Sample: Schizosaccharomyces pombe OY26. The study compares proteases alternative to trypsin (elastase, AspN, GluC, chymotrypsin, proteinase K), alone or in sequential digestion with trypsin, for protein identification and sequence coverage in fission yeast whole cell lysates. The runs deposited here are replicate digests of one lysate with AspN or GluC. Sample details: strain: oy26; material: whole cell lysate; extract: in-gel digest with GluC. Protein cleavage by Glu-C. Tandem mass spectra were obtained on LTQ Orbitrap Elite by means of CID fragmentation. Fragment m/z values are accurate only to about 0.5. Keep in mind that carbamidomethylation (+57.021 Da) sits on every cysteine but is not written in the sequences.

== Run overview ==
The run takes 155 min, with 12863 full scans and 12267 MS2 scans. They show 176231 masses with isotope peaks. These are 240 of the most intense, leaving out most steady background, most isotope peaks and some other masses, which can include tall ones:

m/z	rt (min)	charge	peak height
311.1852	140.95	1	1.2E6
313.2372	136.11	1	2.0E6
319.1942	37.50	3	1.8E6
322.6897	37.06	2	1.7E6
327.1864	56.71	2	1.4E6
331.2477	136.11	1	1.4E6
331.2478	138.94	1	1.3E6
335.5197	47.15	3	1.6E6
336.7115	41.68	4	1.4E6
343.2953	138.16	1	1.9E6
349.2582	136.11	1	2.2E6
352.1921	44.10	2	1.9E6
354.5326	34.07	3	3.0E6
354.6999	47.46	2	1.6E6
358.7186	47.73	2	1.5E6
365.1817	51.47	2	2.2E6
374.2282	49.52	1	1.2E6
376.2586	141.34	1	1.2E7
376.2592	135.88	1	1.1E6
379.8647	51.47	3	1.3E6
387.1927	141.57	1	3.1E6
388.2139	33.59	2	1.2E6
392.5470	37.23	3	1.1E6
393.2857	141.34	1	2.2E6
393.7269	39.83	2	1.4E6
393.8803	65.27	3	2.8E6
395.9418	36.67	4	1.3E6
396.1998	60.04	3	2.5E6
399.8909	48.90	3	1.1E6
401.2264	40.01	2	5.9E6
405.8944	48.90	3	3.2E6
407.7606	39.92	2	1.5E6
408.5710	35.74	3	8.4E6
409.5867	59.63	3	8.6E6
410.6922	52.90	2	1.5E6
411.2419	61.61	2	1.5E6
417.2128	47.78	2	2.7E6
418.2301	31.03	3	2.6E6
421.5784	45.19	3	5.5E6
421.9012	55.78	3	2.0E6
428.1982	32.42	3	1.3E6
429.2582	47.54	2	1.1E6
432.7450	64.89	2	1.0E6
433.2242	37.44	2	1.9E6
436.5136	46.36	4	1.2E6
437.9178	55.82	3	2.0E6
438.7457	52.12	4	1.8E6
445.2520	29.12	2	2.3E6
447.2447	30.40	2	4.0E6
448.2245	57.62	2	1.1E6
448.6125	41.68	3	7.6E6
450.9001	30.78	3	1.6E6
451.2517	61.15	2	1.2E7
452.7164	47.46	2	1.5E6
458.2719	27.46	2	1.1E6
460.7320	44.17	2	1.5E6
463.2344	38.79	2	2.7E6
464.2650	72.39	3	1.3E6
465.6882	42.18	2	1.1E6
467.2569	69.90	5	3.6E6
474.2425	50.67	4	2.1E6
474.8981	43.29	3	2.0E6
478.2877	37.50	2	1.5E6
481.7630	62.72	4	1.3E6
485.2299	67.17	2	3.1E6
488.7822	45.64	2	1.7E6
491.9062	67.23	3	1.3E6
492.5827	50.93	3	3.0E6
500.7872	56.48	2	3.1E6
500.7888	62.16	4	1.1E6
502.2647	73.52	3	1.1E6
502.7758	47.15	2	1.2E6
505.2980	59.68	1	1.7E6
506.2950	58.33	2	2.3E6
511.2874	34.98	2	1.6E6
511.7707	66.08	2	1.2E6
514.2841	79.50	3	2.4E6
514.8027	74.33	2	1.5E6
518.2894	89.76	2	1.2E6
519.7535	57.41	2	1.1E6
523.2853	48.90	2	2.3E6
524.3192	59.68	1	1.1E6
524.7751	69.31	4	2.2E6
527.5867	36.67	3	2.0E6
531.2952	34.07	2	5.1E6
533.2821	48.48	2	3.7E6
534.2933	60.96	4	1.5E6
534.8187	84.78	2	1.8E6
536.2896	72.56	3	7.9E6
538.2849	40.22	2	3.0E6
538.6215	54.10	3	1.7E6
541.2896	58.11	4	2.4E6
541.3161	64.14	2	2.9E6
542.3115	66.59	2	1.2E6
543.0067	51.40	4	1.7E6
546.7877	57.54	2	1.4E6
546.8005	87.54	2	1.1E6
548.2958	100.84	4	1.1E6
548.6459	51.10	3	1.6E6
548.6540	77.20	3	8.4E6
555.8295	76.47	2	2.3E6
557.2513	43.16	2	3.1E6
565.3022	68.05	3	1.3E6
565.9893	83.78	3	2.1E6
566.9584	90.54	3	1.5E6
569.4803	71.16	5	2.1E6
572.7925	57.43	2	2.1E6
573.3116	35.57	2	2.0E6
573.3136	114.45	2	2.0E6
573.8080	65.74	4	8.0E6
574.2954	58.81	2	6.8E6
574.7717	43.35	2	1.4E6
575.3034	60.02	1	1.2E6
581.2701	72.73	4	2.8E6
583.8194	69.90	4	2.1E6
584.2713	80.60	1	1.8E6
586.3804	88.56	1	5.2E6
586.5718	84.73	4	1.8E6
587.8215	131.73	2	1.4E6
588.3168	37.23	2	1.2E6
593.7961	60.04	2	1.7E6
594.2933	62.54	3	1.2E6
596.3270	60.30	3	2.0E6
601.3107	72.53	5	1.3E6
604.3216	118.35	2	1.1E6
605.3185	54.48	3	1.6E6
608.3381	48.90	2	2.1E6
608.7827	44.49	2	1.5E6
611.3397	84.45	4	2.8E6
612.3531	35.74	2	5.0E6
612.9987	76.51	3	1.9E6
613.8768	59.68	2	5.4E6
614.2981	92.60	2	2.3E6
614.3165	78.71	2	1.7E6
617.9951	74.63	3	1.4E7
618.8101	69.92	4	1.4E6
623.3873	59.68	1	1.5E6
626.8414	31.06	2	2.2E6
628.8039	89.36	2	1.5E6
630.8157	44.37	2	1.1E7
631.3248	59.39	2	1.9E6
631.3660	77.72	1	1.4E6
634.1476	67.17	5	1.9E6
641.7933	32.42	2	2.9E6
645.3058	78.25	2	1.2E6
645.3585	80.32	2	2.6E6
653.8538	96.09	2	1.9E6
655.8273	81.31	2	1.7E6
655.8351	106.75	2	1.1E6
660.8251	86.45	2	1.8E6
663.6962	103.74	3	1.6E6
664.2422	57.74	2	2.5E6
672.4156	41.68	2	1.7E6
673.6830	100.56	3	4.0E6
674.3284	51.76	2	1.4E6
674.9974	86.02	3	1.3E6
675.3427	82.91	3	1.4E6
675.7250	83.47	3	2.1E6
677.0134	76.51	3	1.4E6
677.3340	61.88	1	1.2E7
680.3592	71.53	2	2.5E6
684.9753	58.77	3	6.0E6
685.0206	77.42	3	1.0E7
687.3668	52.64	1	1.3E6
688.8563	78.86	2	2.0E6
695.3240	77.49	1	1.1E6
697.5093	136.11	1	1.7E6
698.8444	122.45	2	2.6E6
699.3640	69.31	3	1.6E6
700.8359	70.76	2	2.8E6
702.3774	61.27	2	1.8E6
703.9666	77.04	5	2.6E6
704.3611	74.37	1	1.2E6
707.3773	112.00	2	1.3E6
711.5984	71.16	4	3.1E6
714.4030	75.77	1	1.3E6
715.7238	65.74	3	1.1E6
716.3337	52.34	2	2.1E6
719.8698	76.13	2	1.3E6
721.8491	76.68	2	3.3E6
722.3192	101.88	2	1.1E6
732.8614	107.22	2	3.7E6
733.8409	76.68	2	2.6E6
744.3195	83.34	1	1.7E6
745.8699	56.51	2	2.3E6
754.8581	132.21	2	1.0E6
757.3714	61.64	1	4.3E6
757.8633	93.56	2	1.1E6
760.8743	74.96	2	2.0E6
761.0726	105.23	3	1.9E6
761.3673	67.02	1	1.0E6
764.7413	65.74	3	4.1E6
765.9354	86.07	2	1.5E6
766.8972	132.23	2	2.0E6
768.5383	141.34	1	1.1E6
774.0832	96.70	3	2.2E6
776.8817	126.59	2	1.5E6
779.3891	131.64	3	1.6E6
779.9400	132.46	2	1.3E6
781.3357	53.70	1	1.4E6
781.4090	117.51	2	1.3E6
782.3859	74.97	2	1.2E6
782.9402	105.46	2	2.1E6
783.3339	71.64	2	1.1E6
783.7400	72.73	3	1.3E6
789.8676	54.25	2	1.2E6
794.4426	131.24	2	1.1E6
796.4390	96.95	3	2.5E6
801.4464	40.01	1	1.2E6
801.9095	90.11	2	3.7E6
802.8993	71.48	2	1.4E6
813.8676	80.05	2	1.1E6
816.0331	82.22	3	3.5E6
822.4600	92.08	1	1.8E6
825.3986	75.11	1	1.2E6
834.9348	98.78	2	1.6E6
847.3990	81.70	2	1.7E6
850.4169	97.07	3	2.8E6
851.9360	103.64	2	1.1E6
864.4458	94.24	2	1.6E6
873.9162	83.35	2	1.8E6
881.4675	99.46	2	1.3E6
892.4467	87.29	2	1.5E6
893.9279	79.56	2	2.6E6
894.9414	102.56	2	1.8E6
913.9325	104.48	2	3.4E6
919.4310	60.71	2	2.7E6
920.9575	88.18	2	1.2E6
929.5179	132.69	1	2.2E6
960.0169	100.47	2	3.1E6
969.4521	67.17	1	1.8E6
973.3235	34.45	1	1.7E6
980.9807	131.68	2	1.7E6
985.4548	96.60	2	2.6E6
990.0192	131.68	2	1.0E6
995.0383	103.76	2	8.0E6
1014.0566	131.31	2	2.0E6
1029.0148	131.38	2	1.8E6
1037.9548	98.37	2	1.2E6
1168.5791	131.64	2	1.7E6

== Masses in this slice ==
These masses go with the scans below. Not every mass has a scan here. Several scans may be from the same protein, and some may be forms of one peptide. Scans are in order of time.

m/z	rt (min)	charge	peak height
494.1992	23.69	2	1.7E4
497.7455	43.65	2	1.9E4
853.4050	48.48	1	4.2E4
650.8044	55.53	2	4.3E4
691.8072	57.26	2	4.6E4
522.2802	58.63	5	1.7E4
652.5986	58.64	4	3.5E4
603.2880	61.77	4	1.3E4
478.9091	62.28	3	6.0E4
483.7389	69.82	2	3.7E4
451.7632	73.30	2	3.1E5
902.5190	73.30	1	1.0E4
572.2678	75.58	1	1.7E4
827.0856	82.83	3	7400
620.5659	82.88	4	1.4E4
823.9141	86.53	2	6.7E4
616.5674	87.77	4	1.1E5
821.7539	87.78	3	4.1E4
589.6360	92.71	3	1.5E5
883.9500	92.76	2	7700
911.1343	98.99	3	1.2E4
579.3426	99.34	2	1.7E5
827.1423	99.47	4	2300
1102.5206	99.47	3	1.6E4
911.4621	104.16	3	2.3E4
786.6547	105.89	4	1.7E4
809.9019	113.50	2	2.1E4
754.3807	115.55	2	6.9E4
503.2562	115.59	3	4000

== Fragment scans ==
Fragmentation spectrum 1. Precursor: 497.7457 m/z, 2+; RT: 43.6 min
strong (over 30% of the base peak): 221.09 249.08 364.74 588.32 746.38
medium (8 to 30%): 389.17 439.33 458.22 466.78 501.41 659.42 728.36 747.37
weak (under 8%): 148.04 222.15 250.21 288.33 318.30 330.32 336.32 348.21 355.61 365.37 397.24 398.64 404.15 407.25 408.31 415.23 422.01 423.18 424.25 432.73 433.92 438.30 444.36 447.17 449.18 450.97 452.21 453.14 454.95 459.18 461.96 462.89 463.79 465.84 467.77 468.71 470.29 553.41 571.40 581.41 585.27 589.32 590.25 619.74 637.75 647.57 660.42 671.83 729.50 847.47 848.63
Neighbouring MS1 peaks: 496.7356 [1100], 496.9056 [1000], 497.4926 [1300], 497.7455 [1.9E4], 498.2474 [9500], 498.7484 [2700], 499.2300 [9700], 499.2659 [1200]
Interpreted peaks:
148.04	y1
501.41	y5
588.32	y6
659.42	y7
746.38	y8
249.08	b2
336.32	b3
407.25	b4
847.47	b9
728.36	y8-H2O
364.74	y8-H2O^2
389.17	b4-H2O
221.09	a2
589.32	y6 iso1
660.42	y7 iso1
729.50	y8-H2O iso1
747.37	y8 iso1
848.63	b9 iso1
Putative peptide: TFSASPKGAE
Assignment confidence: confident, 99%
From: Protein slt1 (slt1, O13791)

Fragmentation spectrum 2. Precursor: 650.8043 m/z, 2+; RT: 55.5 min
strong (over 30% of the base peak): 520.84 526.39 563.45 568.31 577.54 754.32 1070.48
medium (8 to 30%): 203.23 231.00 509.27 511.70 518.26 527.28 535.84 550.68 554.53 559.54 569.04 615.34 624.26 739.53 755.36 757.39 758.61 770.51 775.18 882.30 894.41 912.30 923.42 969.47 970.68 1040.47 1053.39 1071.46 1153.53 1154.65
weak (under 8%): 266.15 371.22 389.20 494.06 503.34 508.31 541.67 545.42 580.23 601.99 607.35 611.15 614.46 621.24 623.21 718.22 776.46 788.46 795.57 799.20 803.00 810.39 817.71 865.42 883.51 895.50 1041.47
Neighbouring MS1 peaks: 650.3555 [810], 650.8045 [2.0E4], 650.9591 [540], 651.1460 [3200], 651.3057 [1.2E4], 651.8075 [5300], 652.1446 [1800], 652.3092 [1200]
Interpreted peaks:
389.20	y3
526.39	y4
754.32	y6
882.30	y7
969.47	y8
1070.48	y9
535.84	y9^2
231.00	b2
775.18	b7
912.30	b8
1040.47	b9
520.84	b9^2
1153.53	b10
577.54	b10^2
371.22	y3-H2O
508.31	y4-H2O
509.27	y4-NH3
621.24	y5-H2O
865.42	y7-NH3
1053.39	y9-NH3
757.39	b7-H2O
894.41	b8-H2O
203.23	a2
527.28	y4 iso1
755.36	y6 iso1
1041.47	b9 iso1
1071.46	y9 iso1
1154.65	b10 iso1
Putative peptide: TETSQDIHQLE
Assignment confidence: confident, 99%
From: Uncharacterized RNA-binding protein C25G10.01 (SPAC25G10.01, Q10422)

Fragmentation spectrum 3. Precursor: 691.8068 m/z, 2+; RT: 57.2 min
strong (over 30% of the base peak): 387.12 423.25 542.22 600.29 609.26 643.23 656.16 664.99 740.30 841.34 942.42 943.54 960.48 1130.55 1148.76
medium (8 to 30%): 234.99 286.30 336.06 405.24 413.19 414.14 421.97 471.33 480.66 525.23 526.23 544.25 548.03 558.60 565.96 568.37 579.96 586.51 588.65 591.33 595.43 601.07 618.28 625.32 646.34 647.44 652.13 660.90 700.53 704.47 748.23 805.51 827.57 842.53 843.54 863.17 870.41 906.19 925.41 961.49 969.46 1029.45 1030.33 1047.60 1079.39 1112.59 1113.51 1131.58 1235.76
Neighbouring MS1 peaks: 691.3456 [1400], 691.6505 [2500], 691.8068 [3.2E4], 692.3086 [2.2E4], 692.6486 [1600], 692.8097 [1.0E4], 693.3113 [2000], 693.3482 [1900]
Interpreted peaks:
234.99	y2
336.06	y3
423.25	y4
740.30	y7
841.34	y8
969.46	y9
286.30	b3
414.14	b4
542.22	b5
643.23	b6
960.48	b9
1047.60	b10
1148.76	b11
405.24	y4-H2O
525.23	b5-NH3
625.32	b6-H2O
942.42	b9-H2O
1029.45	b10-H2O
1130.55	b11-H2O
842.53	y8 iso1
943.54	b9-H2O iso1
961.49	b9 iso1
1131.58	b11-H2O iso1
Putative peptide: VADQQTGPYSTSE
Assignment confidence: confident, 99%
From: Protein slt1 (slt1, O13791)

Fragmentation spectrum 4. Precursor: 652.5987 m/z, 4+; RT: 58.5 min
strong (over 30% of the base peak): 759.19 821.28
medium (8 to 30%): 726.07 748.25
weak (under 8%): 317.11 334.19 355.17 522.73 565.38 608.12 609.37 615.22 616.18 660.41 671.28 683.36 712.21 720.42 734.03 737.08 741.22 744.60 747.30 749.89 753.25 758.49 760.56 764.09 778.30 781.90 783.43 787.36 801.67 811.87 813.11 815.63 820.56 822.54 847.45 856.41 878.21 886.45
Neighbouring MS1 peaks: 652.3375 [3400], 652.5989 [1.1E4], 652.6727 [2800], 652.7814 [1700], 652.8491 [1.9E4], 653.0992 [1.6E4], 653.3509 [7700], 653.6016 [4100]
Interpreted peaks:
334.19	y2
712.21	b12^2
726.07	b19^3
759.19	b20^3
Putative peptide: FYKKKGKWAAVDAAQKPEQVWE
Assignment confidence: fairly confident, 90%
From: Adenylate kinase (adk1, P33075)

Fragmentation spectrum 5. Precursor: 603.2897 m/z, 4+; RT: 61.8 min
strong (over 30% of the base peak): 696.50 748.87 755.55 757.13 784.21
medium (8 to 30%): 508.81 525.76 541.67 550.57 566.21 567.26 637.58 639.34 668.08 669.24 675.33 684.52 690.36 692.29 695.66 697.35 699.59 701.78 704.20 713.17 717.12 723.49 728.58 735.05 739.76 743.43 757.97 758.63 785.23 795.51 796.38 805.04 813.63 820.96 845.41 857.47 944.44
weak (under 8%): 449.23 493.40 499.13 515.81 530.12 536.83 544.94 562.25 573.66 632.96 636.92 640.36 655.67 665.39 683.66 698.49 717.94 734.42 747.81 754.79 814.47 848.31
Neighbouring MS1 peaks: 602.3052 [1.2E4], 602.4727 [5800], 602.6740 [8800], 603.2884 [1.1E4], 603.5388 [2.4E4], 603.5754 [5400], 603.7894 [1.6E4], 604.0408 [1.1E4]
Interpreted peaks: no assignments
Putative peptide: no peptide assigned

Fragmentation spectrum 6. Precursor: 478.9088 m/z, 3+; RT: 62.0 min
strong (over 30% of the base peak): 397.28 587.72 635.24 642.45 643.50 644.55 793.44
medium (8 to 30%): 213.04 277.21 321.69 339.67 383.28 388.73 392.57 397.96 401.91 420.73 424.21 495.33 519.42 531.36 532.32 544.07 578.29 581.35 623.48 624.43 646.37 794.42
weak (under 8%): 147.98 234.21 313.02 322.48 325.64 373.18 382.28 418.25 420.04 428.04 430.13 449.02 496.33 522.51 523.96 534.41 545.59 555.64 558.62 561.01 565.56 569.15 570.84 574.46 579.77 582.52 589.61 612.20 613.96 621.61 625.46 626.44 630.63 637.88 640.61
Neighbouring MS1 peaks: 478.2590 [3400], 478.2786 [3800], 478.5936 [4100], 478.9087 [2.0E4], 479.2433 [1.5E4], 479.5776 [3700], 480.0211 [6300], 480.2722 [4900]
Interpreted peaks:
147.98	y1
642.45	y5
321.69	y5^2
418.25	b3
581.35	b4
339.67	b5^2
793.44	b6
397.28	b6^2
523.96	b8^2
234.21	a2
587.72	y9^2 or b9^2
644.55	y10^2 or b10^2
582.52	b4 iso1
794.42	b6 iso1
Putative peptide: FNRYPDPRQIE
Assignment confidence: confident, 99%
From: Histidinol-phosphate aminotransferase (his3, P36605)

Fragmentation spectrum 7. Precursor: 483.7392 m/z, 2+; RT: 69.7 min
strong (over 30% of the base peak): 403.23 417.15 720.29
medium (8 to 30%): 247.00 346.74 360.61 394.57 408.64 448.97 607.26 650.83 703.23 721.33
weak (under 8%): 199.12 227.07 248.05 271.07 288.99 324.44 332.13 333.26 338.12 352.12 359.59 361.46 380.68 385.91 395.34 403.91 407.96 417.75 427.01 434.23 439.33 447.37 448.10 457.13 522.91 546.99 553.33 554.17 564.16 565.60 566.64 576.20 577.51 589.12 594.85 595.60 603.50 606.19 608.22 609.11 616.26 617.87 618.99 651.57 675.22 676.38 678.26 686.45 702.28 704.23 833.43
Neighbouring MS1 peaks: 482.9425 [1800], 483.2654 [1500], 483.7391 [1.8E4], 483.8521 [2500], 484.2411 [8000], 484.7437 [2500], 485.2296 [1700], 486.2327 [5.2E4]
Interpreted peaks:
247.00	y2
678.26	y6
288.99	b2
403.23	b3
607.26	b5
720.29	b6
833.43	b7
417.15	b7^2
271.07	b2-H2O
702.28	b6-H2O
703.23	b6-NH3
360.61	b6^2 or y3
608.22	b5 iso1
704.23	b6-NH3 iso1
721.33	b6 iso1
Putative peptide: CKNGFILD
Assignment confidence: confident, 99%
From: Adenylate kinase (adk1, P33075)

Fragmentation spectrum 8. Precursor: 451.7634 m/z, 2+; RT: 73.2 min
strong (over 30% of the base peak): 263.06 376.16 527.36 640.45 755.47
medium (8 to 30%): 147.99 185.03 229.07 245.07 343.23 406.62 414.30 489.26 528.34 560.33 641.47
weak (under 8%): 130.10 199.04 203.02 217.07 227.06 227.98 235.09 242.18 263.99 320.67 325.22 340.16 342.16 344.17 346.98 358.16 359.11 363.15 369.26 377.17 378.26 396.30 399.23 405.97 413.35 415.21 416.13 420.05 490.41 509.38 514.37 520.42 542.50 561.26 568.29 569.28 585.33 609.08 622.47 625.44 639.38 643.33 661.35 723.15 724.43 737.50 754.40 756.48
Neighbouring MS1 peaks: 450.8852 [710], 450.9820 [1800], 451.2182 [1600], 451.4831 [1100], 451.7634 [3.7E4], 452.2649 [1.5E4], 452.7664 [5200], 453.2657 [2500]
Interpreted peaks:
147.99	y1
263.06	y2
376.16	y3
489.26	y4
560.33	y5
661.35	y6
242.18	b2
343.23	b3
414.30	b4
527.36	b5
640.45	b6
755.47	b7
130.10	y1-H2O
245.07	y2-H2O
358.16	y3-H2O
509.38	b5-H2O
622.47	b6-H2O
359.11	y3-H2O iso1
377.17	y3 iso1
415.21	b4 iso1
490.41	y4 iso1
528.34	b5 iso1
561.26	y5 iso1
641.47	b6 iso1
Putative peptide: KLTALLDE
Assignment confidence: confident, 99%
From: Adenylate kinase (adk1, P33075)

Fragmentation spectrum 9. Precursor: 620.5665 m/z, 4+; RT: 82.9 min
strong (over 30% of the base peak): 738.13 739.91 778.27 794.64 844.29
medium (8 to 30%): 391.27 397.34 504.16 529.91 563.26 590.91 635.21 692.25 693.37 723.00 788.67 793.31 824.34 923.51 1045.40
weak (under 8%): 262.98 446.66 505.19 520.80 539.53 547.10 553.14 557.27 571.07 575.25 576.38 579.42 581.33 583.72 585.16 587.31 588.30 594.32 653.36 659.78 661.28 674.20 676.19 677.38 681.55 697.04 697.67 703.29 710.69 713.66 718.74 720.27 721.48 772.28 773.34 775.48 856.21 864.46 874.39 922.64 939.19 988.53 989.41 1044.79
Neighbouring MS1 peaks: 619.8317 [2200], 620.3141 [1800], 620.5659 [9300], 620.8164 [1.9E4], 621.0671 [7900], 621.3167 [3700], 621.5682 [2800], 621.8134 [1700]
Interpreted peaks:
262.98	y2
391.27	y3
504.16	y4
635.21	y5
692.25	y6
793.31	y7
397.34	y7^2
446.66	y8^2
588.30	b5
703.29	b6
579.42	b11^2
738.13	b14^2
794.64	b15^2
844.29	b16^2
563.26	b16^3
1045.40	b20^2
739.91	b21^3
778.27	b22^3
874.39	y8-H2O
529.91	b10^2 or b15^3
505.19	y4 iso1
693.37	y6 iso1
Putative peptide: AKKIM(+15.99)DQGGLVSDDIVTGMIKDE
Assignment confidence: confident, 99%
From: Adenylate kinase (adk1, P33075)

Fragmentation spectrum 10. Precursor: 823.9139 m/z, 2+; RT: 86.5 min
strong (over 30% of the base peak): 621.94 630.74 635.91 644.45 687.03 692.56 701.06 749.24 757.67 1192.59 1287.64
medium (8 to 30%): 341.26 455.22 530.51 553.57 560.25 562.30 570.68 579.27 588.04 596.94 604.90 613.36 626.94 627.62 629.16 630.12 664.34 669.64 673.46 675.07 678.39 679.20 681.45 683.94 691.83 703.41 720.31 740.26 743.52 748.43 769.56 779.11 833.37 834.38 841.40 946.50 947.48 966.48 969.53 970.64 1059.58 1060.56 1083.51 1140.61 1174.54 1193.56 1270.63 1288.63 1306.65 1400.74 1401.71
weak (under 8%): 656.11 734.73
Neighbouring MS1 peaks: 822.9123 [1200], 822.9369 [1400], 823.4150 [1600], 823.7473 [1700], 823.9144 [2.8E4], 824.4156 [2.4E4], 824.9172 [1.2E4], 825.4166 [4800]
Compared with scan 7, this peptide measures about 680.35 Da heavier. Shared peaks include that scan's y6. Moved by the same mass, divided by the ion's charge: that scan's b2 to 969.53 (b8 here), b3 to 1083.51 (b9 here), b5 to 1287.64 (b11 here), b6 to 1400.74 (b12 here), b7^2 to 757.67 (b13^2 here).
Interpreted peaks:
678.39	y6
966.48	y8
1192.59	y10
596.94	y10^2
1306.65	y11
341.26	b3
455.22	b4
681.45	b6
841.40	b7
969.53	b8
1083.51	b9
1140.61	b10
1287.64	b11
644.45	b11^2
1400.74	b12
701.06	b12^2
757.67	b13^2
1174.54	y10-H2O
664.34	b6-NH3
1270.63	b11-NH3
970.64	b8 iso1
1193.56	y10 iso1
1288.63	b11 iso1
1401.71	b12 iso1
Putative peptide: ILNNPECKNGFILD
Assignment confidence: confident, 99%
From: Adenylate kinase (adk1, P33075)

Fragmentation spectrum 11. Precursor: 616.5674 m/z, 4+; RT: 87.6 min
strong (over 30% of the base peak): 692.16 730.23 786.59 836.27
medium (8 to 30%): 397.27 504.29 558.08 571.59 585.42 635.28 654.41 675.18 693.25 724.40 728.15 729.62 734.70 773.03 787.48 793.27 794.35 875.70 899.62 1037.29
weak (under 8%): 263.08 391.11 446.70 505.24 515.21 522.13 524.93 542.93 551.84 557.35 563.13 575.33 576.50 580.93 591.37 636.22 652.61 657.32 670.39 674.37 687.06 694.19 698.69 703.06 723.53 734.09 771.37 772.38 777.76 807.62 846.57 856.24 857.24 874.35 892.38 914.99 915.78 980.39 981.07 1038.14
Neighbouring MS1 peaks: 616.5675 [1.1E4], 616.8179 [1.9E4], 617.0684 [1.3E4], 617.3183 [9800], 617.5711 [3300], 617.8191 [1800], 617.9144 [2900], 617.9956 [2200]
Against scan 9, this peptide measures about 16.00 Da lighter. Recurring here: scan 9's y2, y3, y4, y5, y6, y7, y7^2 and y8^2. Shifted by that mass, divided by the ion's charge: scan 9's b11^2 to 571.59, b14^2 to 730.23, b15^2 to 786.59, b16^2 to 836.27, b20^2 to 1037.29.
Interpreted peaks:
263.08	y2
391.11	y3
504.29	y4
635.28	y5
692.16	y6
793.27	y7
397.27	y7^2
892.38	y8
446.70	y8^2
571.59	b11^2
730.23	b14^2
786.59	b15^2
836.27	b16^2
914.99	b18^2
980.39	b19^2
1037.29	b20^2
734.70	b21^3
773.03	b22^3
675.18	y6-NH3
874.35	y8-H2O
505.24	y4 iso1
636.22	y5 iso1
693.25	y6 iso1
794.35	y7 iso1
Putative peptide: AKKIMDQGGLVSDDIVTGMIKDE
Assignment confidence: confident, 99%
From: Adenylate kinase (adk1, P33075)

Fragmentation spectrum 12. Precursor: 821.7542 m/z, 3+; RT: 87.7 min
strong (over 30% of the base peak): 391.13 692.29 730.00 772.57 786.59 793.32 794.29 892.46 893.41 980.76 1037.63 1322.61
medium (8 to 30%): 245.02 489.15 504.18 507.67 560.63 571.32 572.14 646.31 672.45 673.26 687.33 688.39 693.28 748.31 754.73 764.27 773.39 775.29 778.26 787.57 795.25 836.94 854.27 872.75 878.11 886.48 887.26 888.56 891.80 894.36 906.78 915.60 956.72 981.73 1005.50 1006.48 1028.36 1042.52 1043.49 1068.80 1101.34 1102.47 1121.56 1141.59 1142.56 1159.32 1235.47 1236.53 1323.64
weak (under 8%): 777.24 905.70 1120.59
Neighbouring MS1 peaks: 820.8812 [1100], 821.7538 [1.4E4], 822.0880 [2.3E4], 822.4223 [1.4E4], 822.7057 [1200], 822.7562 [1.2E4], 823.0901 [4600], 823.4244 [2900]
Same neutral mass as scan 11, in a different charge state and at about the same time. Shared peaks include that scan's b14^2, b15^2, b19^2, y3, y4, y6, y7 and y8.
Interpreted peaks:
391.13	y3
504.18	y4
692.29	y6
793.32	y7
892.46	y8
1005.50	y9
1120.59	y10
1235.47	y11
1322.61	y12
1068.80	y20^2
687.33	b6
1042.52	b10
1141.59	b11
571.32	b11^2
672.45	b13^2
730.00	b14^2
786.59	b15^2
886.48	b17^2
980.76	b19^2
1101.34	b21^2
245.02	y2-H2O
775.29	y7-H2O
777.24	b15-H2O^2
905.70	b18-H2O^2
688.39	b6 iso1
693.28	y6 iso1
794.29	y7 iso1
893.41	y8 iso1
1006.48	y9 iso1
1043.49	b10 iso1
1142.56	b11 iso1
1323.64	y12 iso1
Putative peptide: AKKIMDQGGLVSDDIVTGMIKDE
Assignment confidence: confident, 99%
From: Adenylate kinase (adk1, P33075)

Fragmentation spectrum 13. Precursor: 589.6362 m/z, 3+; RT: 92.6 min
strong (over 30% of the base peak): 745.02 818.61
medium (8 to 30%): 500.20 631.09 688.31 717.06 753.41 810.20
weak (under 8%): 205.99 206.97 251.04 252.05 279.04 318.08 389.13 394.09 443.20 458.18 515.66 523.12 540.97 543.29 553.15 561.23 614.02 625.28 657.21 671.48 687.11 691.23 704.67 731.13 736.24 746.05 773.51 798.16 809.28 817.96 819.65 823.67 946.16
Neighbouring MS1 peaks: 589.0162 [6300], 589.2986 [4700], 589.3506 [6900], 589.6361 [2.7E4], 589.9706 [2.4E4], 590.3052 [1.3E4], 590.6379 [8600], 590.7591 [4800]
Interpreted peaks:
631.09	y10^2
745.02	y12^2
818.61	y13^2
279.04	b2
394.09	b3
688.31	b11-H2O^2
251.04	a2
810.20	b13^2 or y13-NH3^2
Putative peptide: MFDLNTCLRKNILE
Assignment confidence: confident, 99%
From: Histidinol-phosphate aminotransferase (his3, P36605)

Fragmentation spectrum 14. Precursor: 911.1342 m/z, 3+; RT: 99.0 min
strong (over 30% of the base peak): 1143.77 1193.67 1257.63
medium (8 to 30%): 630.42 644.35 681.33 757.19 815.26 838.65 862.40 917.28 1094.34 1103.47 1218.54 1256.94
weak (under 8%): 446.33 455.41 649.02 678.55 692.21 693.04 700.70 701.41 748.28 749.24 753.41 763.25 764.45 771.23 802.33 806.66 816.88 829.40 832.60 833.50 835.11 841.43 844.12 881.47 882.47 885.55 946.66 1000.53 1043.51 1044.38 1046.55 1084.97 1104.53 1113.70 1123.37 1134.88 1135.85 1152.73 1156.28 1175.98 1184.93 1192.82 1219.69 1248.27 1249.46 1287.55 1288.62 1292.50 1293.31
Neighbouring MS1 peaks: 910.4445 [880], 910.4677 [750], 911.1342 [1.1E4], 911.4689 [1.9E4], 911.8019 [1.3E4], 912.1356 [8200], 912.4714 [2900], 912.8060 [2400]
Against scan 10, this peptide measures about 1084.57 Da heavier. Recurring here: that scan's b6, b7, b11 and b11^2.
Interpreted peaks:
446.33	y4
802.33	y7
1046.55	y9
1103.47	y10
1218.54	y11
681.33	b6
841.43	b7
1287.55	b11
644.35	b11^2
815.26	b14^2
917.28	b16^2
1043.51	b18^2
1094.34	b19^2
1143.77	b20^2
1257.63	b22^2
838.65	b22^3
862.40	b23^3
881.47	y8-H2O
757.19	b13^2 or b20-NH3^3
1104.53	y10 iso1
1219.69	y11 iso1
1288.62	b11 iso1
Putative peptide: ILNNPECKNGFILDGFPRTVVQAE
Assignment confidence: confident, 99%
From: Adenylate kinase (adk1, P33075)

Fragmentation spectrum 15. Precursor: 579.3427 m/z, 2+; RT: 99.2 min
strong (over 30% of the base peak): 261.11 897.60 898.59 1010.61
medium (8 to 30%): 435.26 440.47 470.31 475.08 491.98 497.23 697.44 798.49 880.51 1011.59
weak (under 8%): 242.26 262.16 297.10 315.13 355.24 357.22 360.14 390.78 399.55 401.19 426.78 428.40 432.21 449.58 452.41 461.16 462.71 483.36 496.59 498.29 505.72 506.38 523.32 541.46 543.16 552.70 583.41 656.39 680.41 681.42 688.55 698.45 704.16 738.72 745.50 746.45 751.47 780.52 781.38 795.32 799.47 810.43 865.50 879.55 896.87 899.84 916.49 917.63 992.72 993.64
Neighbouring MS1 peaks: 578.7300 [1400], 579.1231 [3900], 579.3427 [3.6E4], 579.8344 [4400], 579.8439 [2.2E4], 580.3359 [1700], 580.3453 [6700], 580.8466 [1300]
Interpreted peaks:
261.11	y2
360.14	y3
916.49	y8
242.26	b2
355.24	b3
470.31	b4
583.41	b5
697.44	b6
798.49	b7
897.60	b8
1010.61	b9
680.41	b6-NH3
780.52	b7-H2O
781.38	b7-NH3
879.55	b8-H2O
880.51	b8-NH3
440.47	b8-H2O^2
992.72	b9-H2O
993.64	b9-NH3
681.42	b6-NH3 iso1
698.45	b6 iso1
799.47	b7 iso1
898.59	b8 iso1
1011.59	b9 iso1
Putative peptide: LKLDLNTVLE
Assignment confidence: confident, 99%
From: Adenylate kinase (adk1, P33075)

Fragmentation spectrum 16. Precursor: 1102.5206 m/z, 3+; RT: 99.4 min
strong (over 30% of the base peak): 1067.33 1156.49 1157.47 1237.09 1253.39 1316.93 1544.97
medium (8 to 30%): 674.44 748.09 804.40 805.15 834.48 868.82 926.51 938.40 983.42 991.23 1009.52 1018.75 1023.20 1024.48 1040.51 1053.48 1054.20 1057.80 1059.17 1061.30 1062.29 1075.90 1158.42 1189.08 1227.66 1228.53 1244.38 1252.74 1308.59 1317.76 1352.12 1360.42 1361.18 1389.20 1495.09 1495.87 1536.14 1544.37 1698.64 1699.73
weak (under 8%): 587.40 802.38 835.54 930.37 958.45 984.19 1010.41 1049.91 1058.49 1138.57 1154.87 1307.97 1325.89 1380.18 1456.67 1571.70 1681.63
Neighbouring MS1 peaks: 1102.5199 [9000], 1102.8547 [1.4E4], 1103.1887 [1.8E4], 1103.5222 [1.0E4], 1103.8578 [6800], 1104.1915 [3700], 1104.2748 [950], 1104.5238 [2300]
Interpreted peaks:
587.40	y6
674.44	y7
802.38	y8
930.37	y9
1156.49	y11
1227.66	y12
1456.67	y14
1698.64	y16
1237.09	y22^2
1571.70	y29^2
834.48	b8
748.09	b13^2
804.40	b14^2
868.82	b15^2
983.42	b17^2
1075.90	b19^2
1252.74	b22^2
1316.93	b23^2
1360.42	b24^2
1544.37	b28^2
1138.57	y11-H2O
1495.09	b27^2 or b13
835.54	b8 iso1
1157.47	y11 iso1
Putative peptide: YAGAQQSQPFRIFIQNDNAPEQQSGPDVAE
Assignment confidence: confident, 99%
From: Protein slt1 (slt1, O13791)

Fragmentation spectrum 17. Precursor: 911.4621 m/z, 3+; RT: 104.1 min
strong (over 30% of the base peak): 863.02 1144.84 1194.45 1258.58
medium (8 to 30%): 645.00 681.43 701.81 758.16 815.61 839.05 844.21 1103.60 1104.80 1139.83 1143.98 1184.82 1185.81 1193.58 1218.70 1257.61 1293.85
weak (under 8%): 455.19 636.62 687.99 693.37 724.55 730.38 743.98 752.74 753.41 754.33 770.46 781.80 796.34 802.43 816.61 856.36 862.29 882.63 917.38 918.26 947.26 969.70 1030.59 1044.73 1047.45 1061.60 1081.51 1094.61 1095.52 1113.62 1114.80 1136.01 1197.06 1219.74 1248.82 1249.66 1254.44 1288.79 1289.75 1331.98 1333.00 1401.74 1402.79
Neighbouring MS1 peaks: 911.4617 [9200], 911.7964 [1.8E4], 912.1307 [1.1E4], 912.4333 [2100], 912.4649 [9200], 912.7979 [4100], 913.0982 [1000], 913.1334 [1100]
Compared with scan 14, this peptide measures about 0.98 Da heavier. Shared peaks include that scan's b14^2, b19^2, b20^2, b22^2, b22^3, y7, y10 and y11.
Interpreted peaks:
802.43	y7
1103.60	y10
1218.70	y11
1139.83	y20^2
455.19	b4
681.43	b6
969.70	b8
1288.79	b11
645.00	b11^2
1401.74	b12
701.81	b12^2
758.16	b13^2
815.61	b14^2
844.21	b15^2
1094.61	b19^2
1143.98	b20^2
1193.58	b21^2
1257.61	b22^2
839.05	b22^3
1184.82	b21-H2O^2
1219.74	y11 iso1
1289.75	b11 iso1
1402.79	b12 iso1
Putative peptide: ILNNPECKN(+0.98)GFILDGFPRTVVQAE
Assignment confidence: fairly confident, 95%
From: Adenylate kinase (adk1, P33075)

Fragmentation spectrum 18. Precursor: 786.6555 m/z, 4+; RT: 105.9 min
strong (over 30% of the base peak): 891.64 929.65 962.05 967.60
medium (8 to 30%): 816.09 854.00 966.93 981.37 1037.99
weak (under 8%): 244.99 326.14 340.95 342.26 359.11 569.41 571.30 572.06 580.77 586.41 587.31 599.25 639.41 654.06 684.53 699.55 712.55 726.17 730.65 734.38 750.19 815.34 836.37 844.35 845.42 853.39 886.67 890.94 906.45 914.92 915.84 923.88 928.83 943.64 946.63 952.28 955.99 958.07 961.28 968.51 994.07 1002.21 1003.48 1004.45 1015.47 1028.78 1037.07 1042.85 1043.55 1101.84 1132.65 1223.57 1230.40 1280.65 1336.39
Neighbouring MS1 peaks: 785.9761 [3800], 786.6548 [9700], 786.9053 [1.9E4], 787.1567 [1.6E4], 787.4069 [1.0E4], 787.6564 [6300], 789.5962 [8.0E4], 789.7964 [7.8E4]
Against scan 11, this peptide measures about 680.35 Da heavier. The peaks in common include scan 11's b11^2, b18^2 and b20^2.
Interpreted peaks:
244.99	y2
359.11	y3
586.41	y5
699.55	y6
815.34	b7
571.30	b11^2
886.67	b17^2
914.92	b18^2
1037.07	b20^2
816.09	b23^3
1336.39	b25^2
967.60	b27^3
929.65	b9 or b26^3
Putative peptide: AKKIMDQGGLVSDDIVTGMIKDEILNNPE
Assignment confidence: confident, 99%
From: Adenylate kinase (adk1, P33075)

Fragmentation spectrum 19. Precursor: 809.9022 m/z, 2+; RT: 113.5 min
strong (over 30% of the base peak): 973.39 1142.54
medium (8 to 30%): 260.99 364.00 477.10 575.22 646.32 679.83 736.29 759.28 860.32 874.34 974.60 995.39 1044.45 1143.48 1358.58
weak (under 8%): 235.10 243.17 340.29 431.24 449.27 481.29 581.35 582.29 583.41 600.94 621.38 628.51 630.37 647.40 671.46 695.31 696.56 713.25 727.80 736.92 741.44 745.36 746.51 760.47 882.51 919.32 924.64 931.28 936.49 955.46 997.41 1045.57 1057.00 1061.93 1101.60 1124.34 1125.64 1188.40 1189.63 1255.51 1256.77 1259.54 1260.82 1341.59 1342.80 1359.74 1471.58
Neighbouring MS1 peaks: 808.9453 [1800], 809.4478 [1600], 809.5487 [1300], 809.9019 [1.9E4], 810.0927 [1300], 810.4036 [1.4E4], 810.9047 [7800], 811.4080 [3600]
Interpreted peaks:
260.99	y2
431.24	y4
575.22	y6
646.32	y7
745.36	y8
860.32	y9
1142.54	y12
1255.51	y13
235.10	b2
364.00	b3
477.10	b4
759.28	b7
874.34	b8
973.39	b9
1044.45	b10
1188.40	b12
1259.54	b13
1358.58	b14
1471.58	b15
955.46	b9-H2O
1341.59	b14-NH3
449.27	a4
647.40	y7 iso1
746.51	y8 iso1
760.47	b7 iso1
1143.48	y12 iso1
1359.74	b14 iso1
Putative peptide: SFEIPNADVAGSAVLE
Assignment confidence: confident, 99%
From: Uncharacterized RNA-binding protein C25G10.01 (SPAC25G10.01, Q10422)

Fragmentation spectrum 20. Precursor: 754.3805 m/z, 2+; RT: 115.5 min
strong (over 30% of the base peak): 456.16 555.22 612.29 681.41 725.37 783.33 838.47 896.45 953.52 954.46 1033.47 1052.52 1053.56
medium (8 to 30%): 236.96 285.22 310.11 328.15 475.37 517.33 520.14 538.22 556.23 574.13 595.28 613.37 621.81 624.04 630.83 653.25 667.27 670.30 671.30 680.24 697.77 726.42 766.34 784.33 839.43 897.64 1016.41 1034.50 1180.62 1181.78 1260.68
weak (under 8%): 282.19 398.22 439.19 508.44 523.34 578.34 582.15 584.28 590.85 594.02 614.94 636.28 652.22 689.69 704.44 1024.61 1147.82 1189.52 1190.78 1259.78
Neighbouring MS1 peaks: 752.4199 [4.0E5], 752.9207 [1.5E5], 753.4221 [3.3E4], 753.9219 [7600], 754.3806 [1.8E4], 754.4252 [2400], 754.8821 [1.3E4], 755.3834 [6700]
Interpreted peaks:
456.16	y4
555.22	y5
670.30	y6
783.33	y7
896.45	y8
1033.47	y9
517.33	y9^2
1180.62	y10
590.85	y10^2
697.77	y12^2
328.15	b3
475.37	b4
612.29	b5
725.37	b6
838.47	b7
953.52	b8
1052.52	b9
1189.52	b10
624.04	b11^2
439.19	y4-NH3
538.22	y5-NH3
652.22	y6-H2O
653.25	y6-NH3
766.34	y7-NH3
1016.41	y9-NH3
310.11	b3-H2O
584.28	a5
1024.61	a9
595.28	b10^2 or b5-NH3
556.23	y5 iso1
613.37	b5 iso1
671.30	y6 iso1
726.42	b6 iso1
784.33	y7 iso1
839.43	b7 iso1
897.64	y8 iso1
954.46	b8 iso1
1053.56	b9 iso1
1181.78	y10 iso1
Putative peptide: (+42.01)-ATLFHLIDVHGNE
Assignment confidence: confident, 99%
From: Protein slt1 (slt1, O13791)

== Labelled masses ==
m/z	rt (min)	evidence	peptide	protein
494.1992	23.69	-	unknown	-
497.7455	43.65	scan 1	TFSASPKGAE	slt1
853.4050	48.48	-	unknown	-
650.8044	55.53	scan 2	TETSQDIHQLE	SPAC25G10.01
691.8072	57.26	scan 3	VADQQTGPYSTSE	slt1
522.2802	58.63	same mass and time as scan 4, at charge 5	FYKKKGKWAAVDAAQKPEQVWE	adk1
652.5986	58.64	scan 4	FYKKKGKWAAVDAAQKPEQVWE	adk1
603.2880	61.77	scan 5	unknown	-
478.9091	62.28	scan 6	FNRYPDPRQIE	his3
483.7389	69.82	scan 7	CKNGFILD	adk1
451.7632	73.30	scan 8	KLTALLDE	adk1
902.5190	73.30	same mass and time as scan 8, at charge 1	KLTALLDE	adk1
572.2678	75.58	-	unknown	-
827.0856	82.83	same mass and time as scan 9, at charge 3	AKKIM(+15.99)DQGGLVSDDIVTGMIKDE	adk1
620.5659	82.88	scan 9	AKKIM(+15.99)DQGGLVSDDIVTGMIKDE	adk1
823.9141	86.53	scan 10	ILNNPECKNGFILD	adk1
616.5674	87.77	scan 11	AKKIMDQGGLVSDDIVTGMIKDE	adk1
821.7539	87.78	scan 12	AKKIMDQGGLVSDDIVTGMIKDE	adk1
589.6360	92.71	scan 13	MFDLNTCLRKNILE	his3
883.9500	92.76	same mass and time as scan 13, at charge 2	MFDLNTCLRKNILE	his3
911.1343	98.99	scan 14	ILNNPECKNGFILDGFPRTVVQAE	adk1
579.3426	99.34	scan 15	LKLDLNTVLE	adk1
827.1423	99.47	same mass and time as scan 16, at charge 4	YAGAQQSQPFRIFIQNDNAPEQQSGPDVAE	slt1
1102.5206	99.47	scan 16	YAGAQQSQPFRIFIQNDNAPEQQSGPDVAE	slt1
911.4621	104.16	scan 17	ILNNPECKN(+0.98)GFILDGFPRTVVQAE	adk1
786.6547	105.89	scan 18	AKKIMDQGGLVSDDIVTGMIKDEILNNPE	adk1
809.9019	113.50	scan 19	SFEIPNADVAGSAVLE	SPAC25G10.01
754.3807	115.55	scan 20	(+42.01)-ATLFHLIDVHGNE	slt1
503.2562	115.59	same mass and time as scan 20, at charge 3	(+42.01)-ATLFHLIDVHGNE	slt1

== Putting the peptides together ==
- Scans 1, 3, 16 and 20: 4 peptides of Protein slt1 (slt1, O13791). These scans cover residues 2-14, 170-212 and 370-379 of its 433 residues.
- Scans 2 and 19: 2 peptides of Uncharacterized RNA-binding protein C25G10.01 (SPAC25G10.01, Q10422). These scans cover residues 12-38 of its 297 residues.
- Scans 4, 7, 8, 9, 10, 11, 12, 14, 15, 17 and 18: 8 peptides of Adenylate kinase (adk1, P33075). These scans cover residues 52-116 and 189-210 of its 220 residues.
- Scans 6 and 13: 2 peptides of Histidinol-phosphate aminotransferase (his3, P36605). These scans cover residues 1-14 and 49-59 of its 384 residues.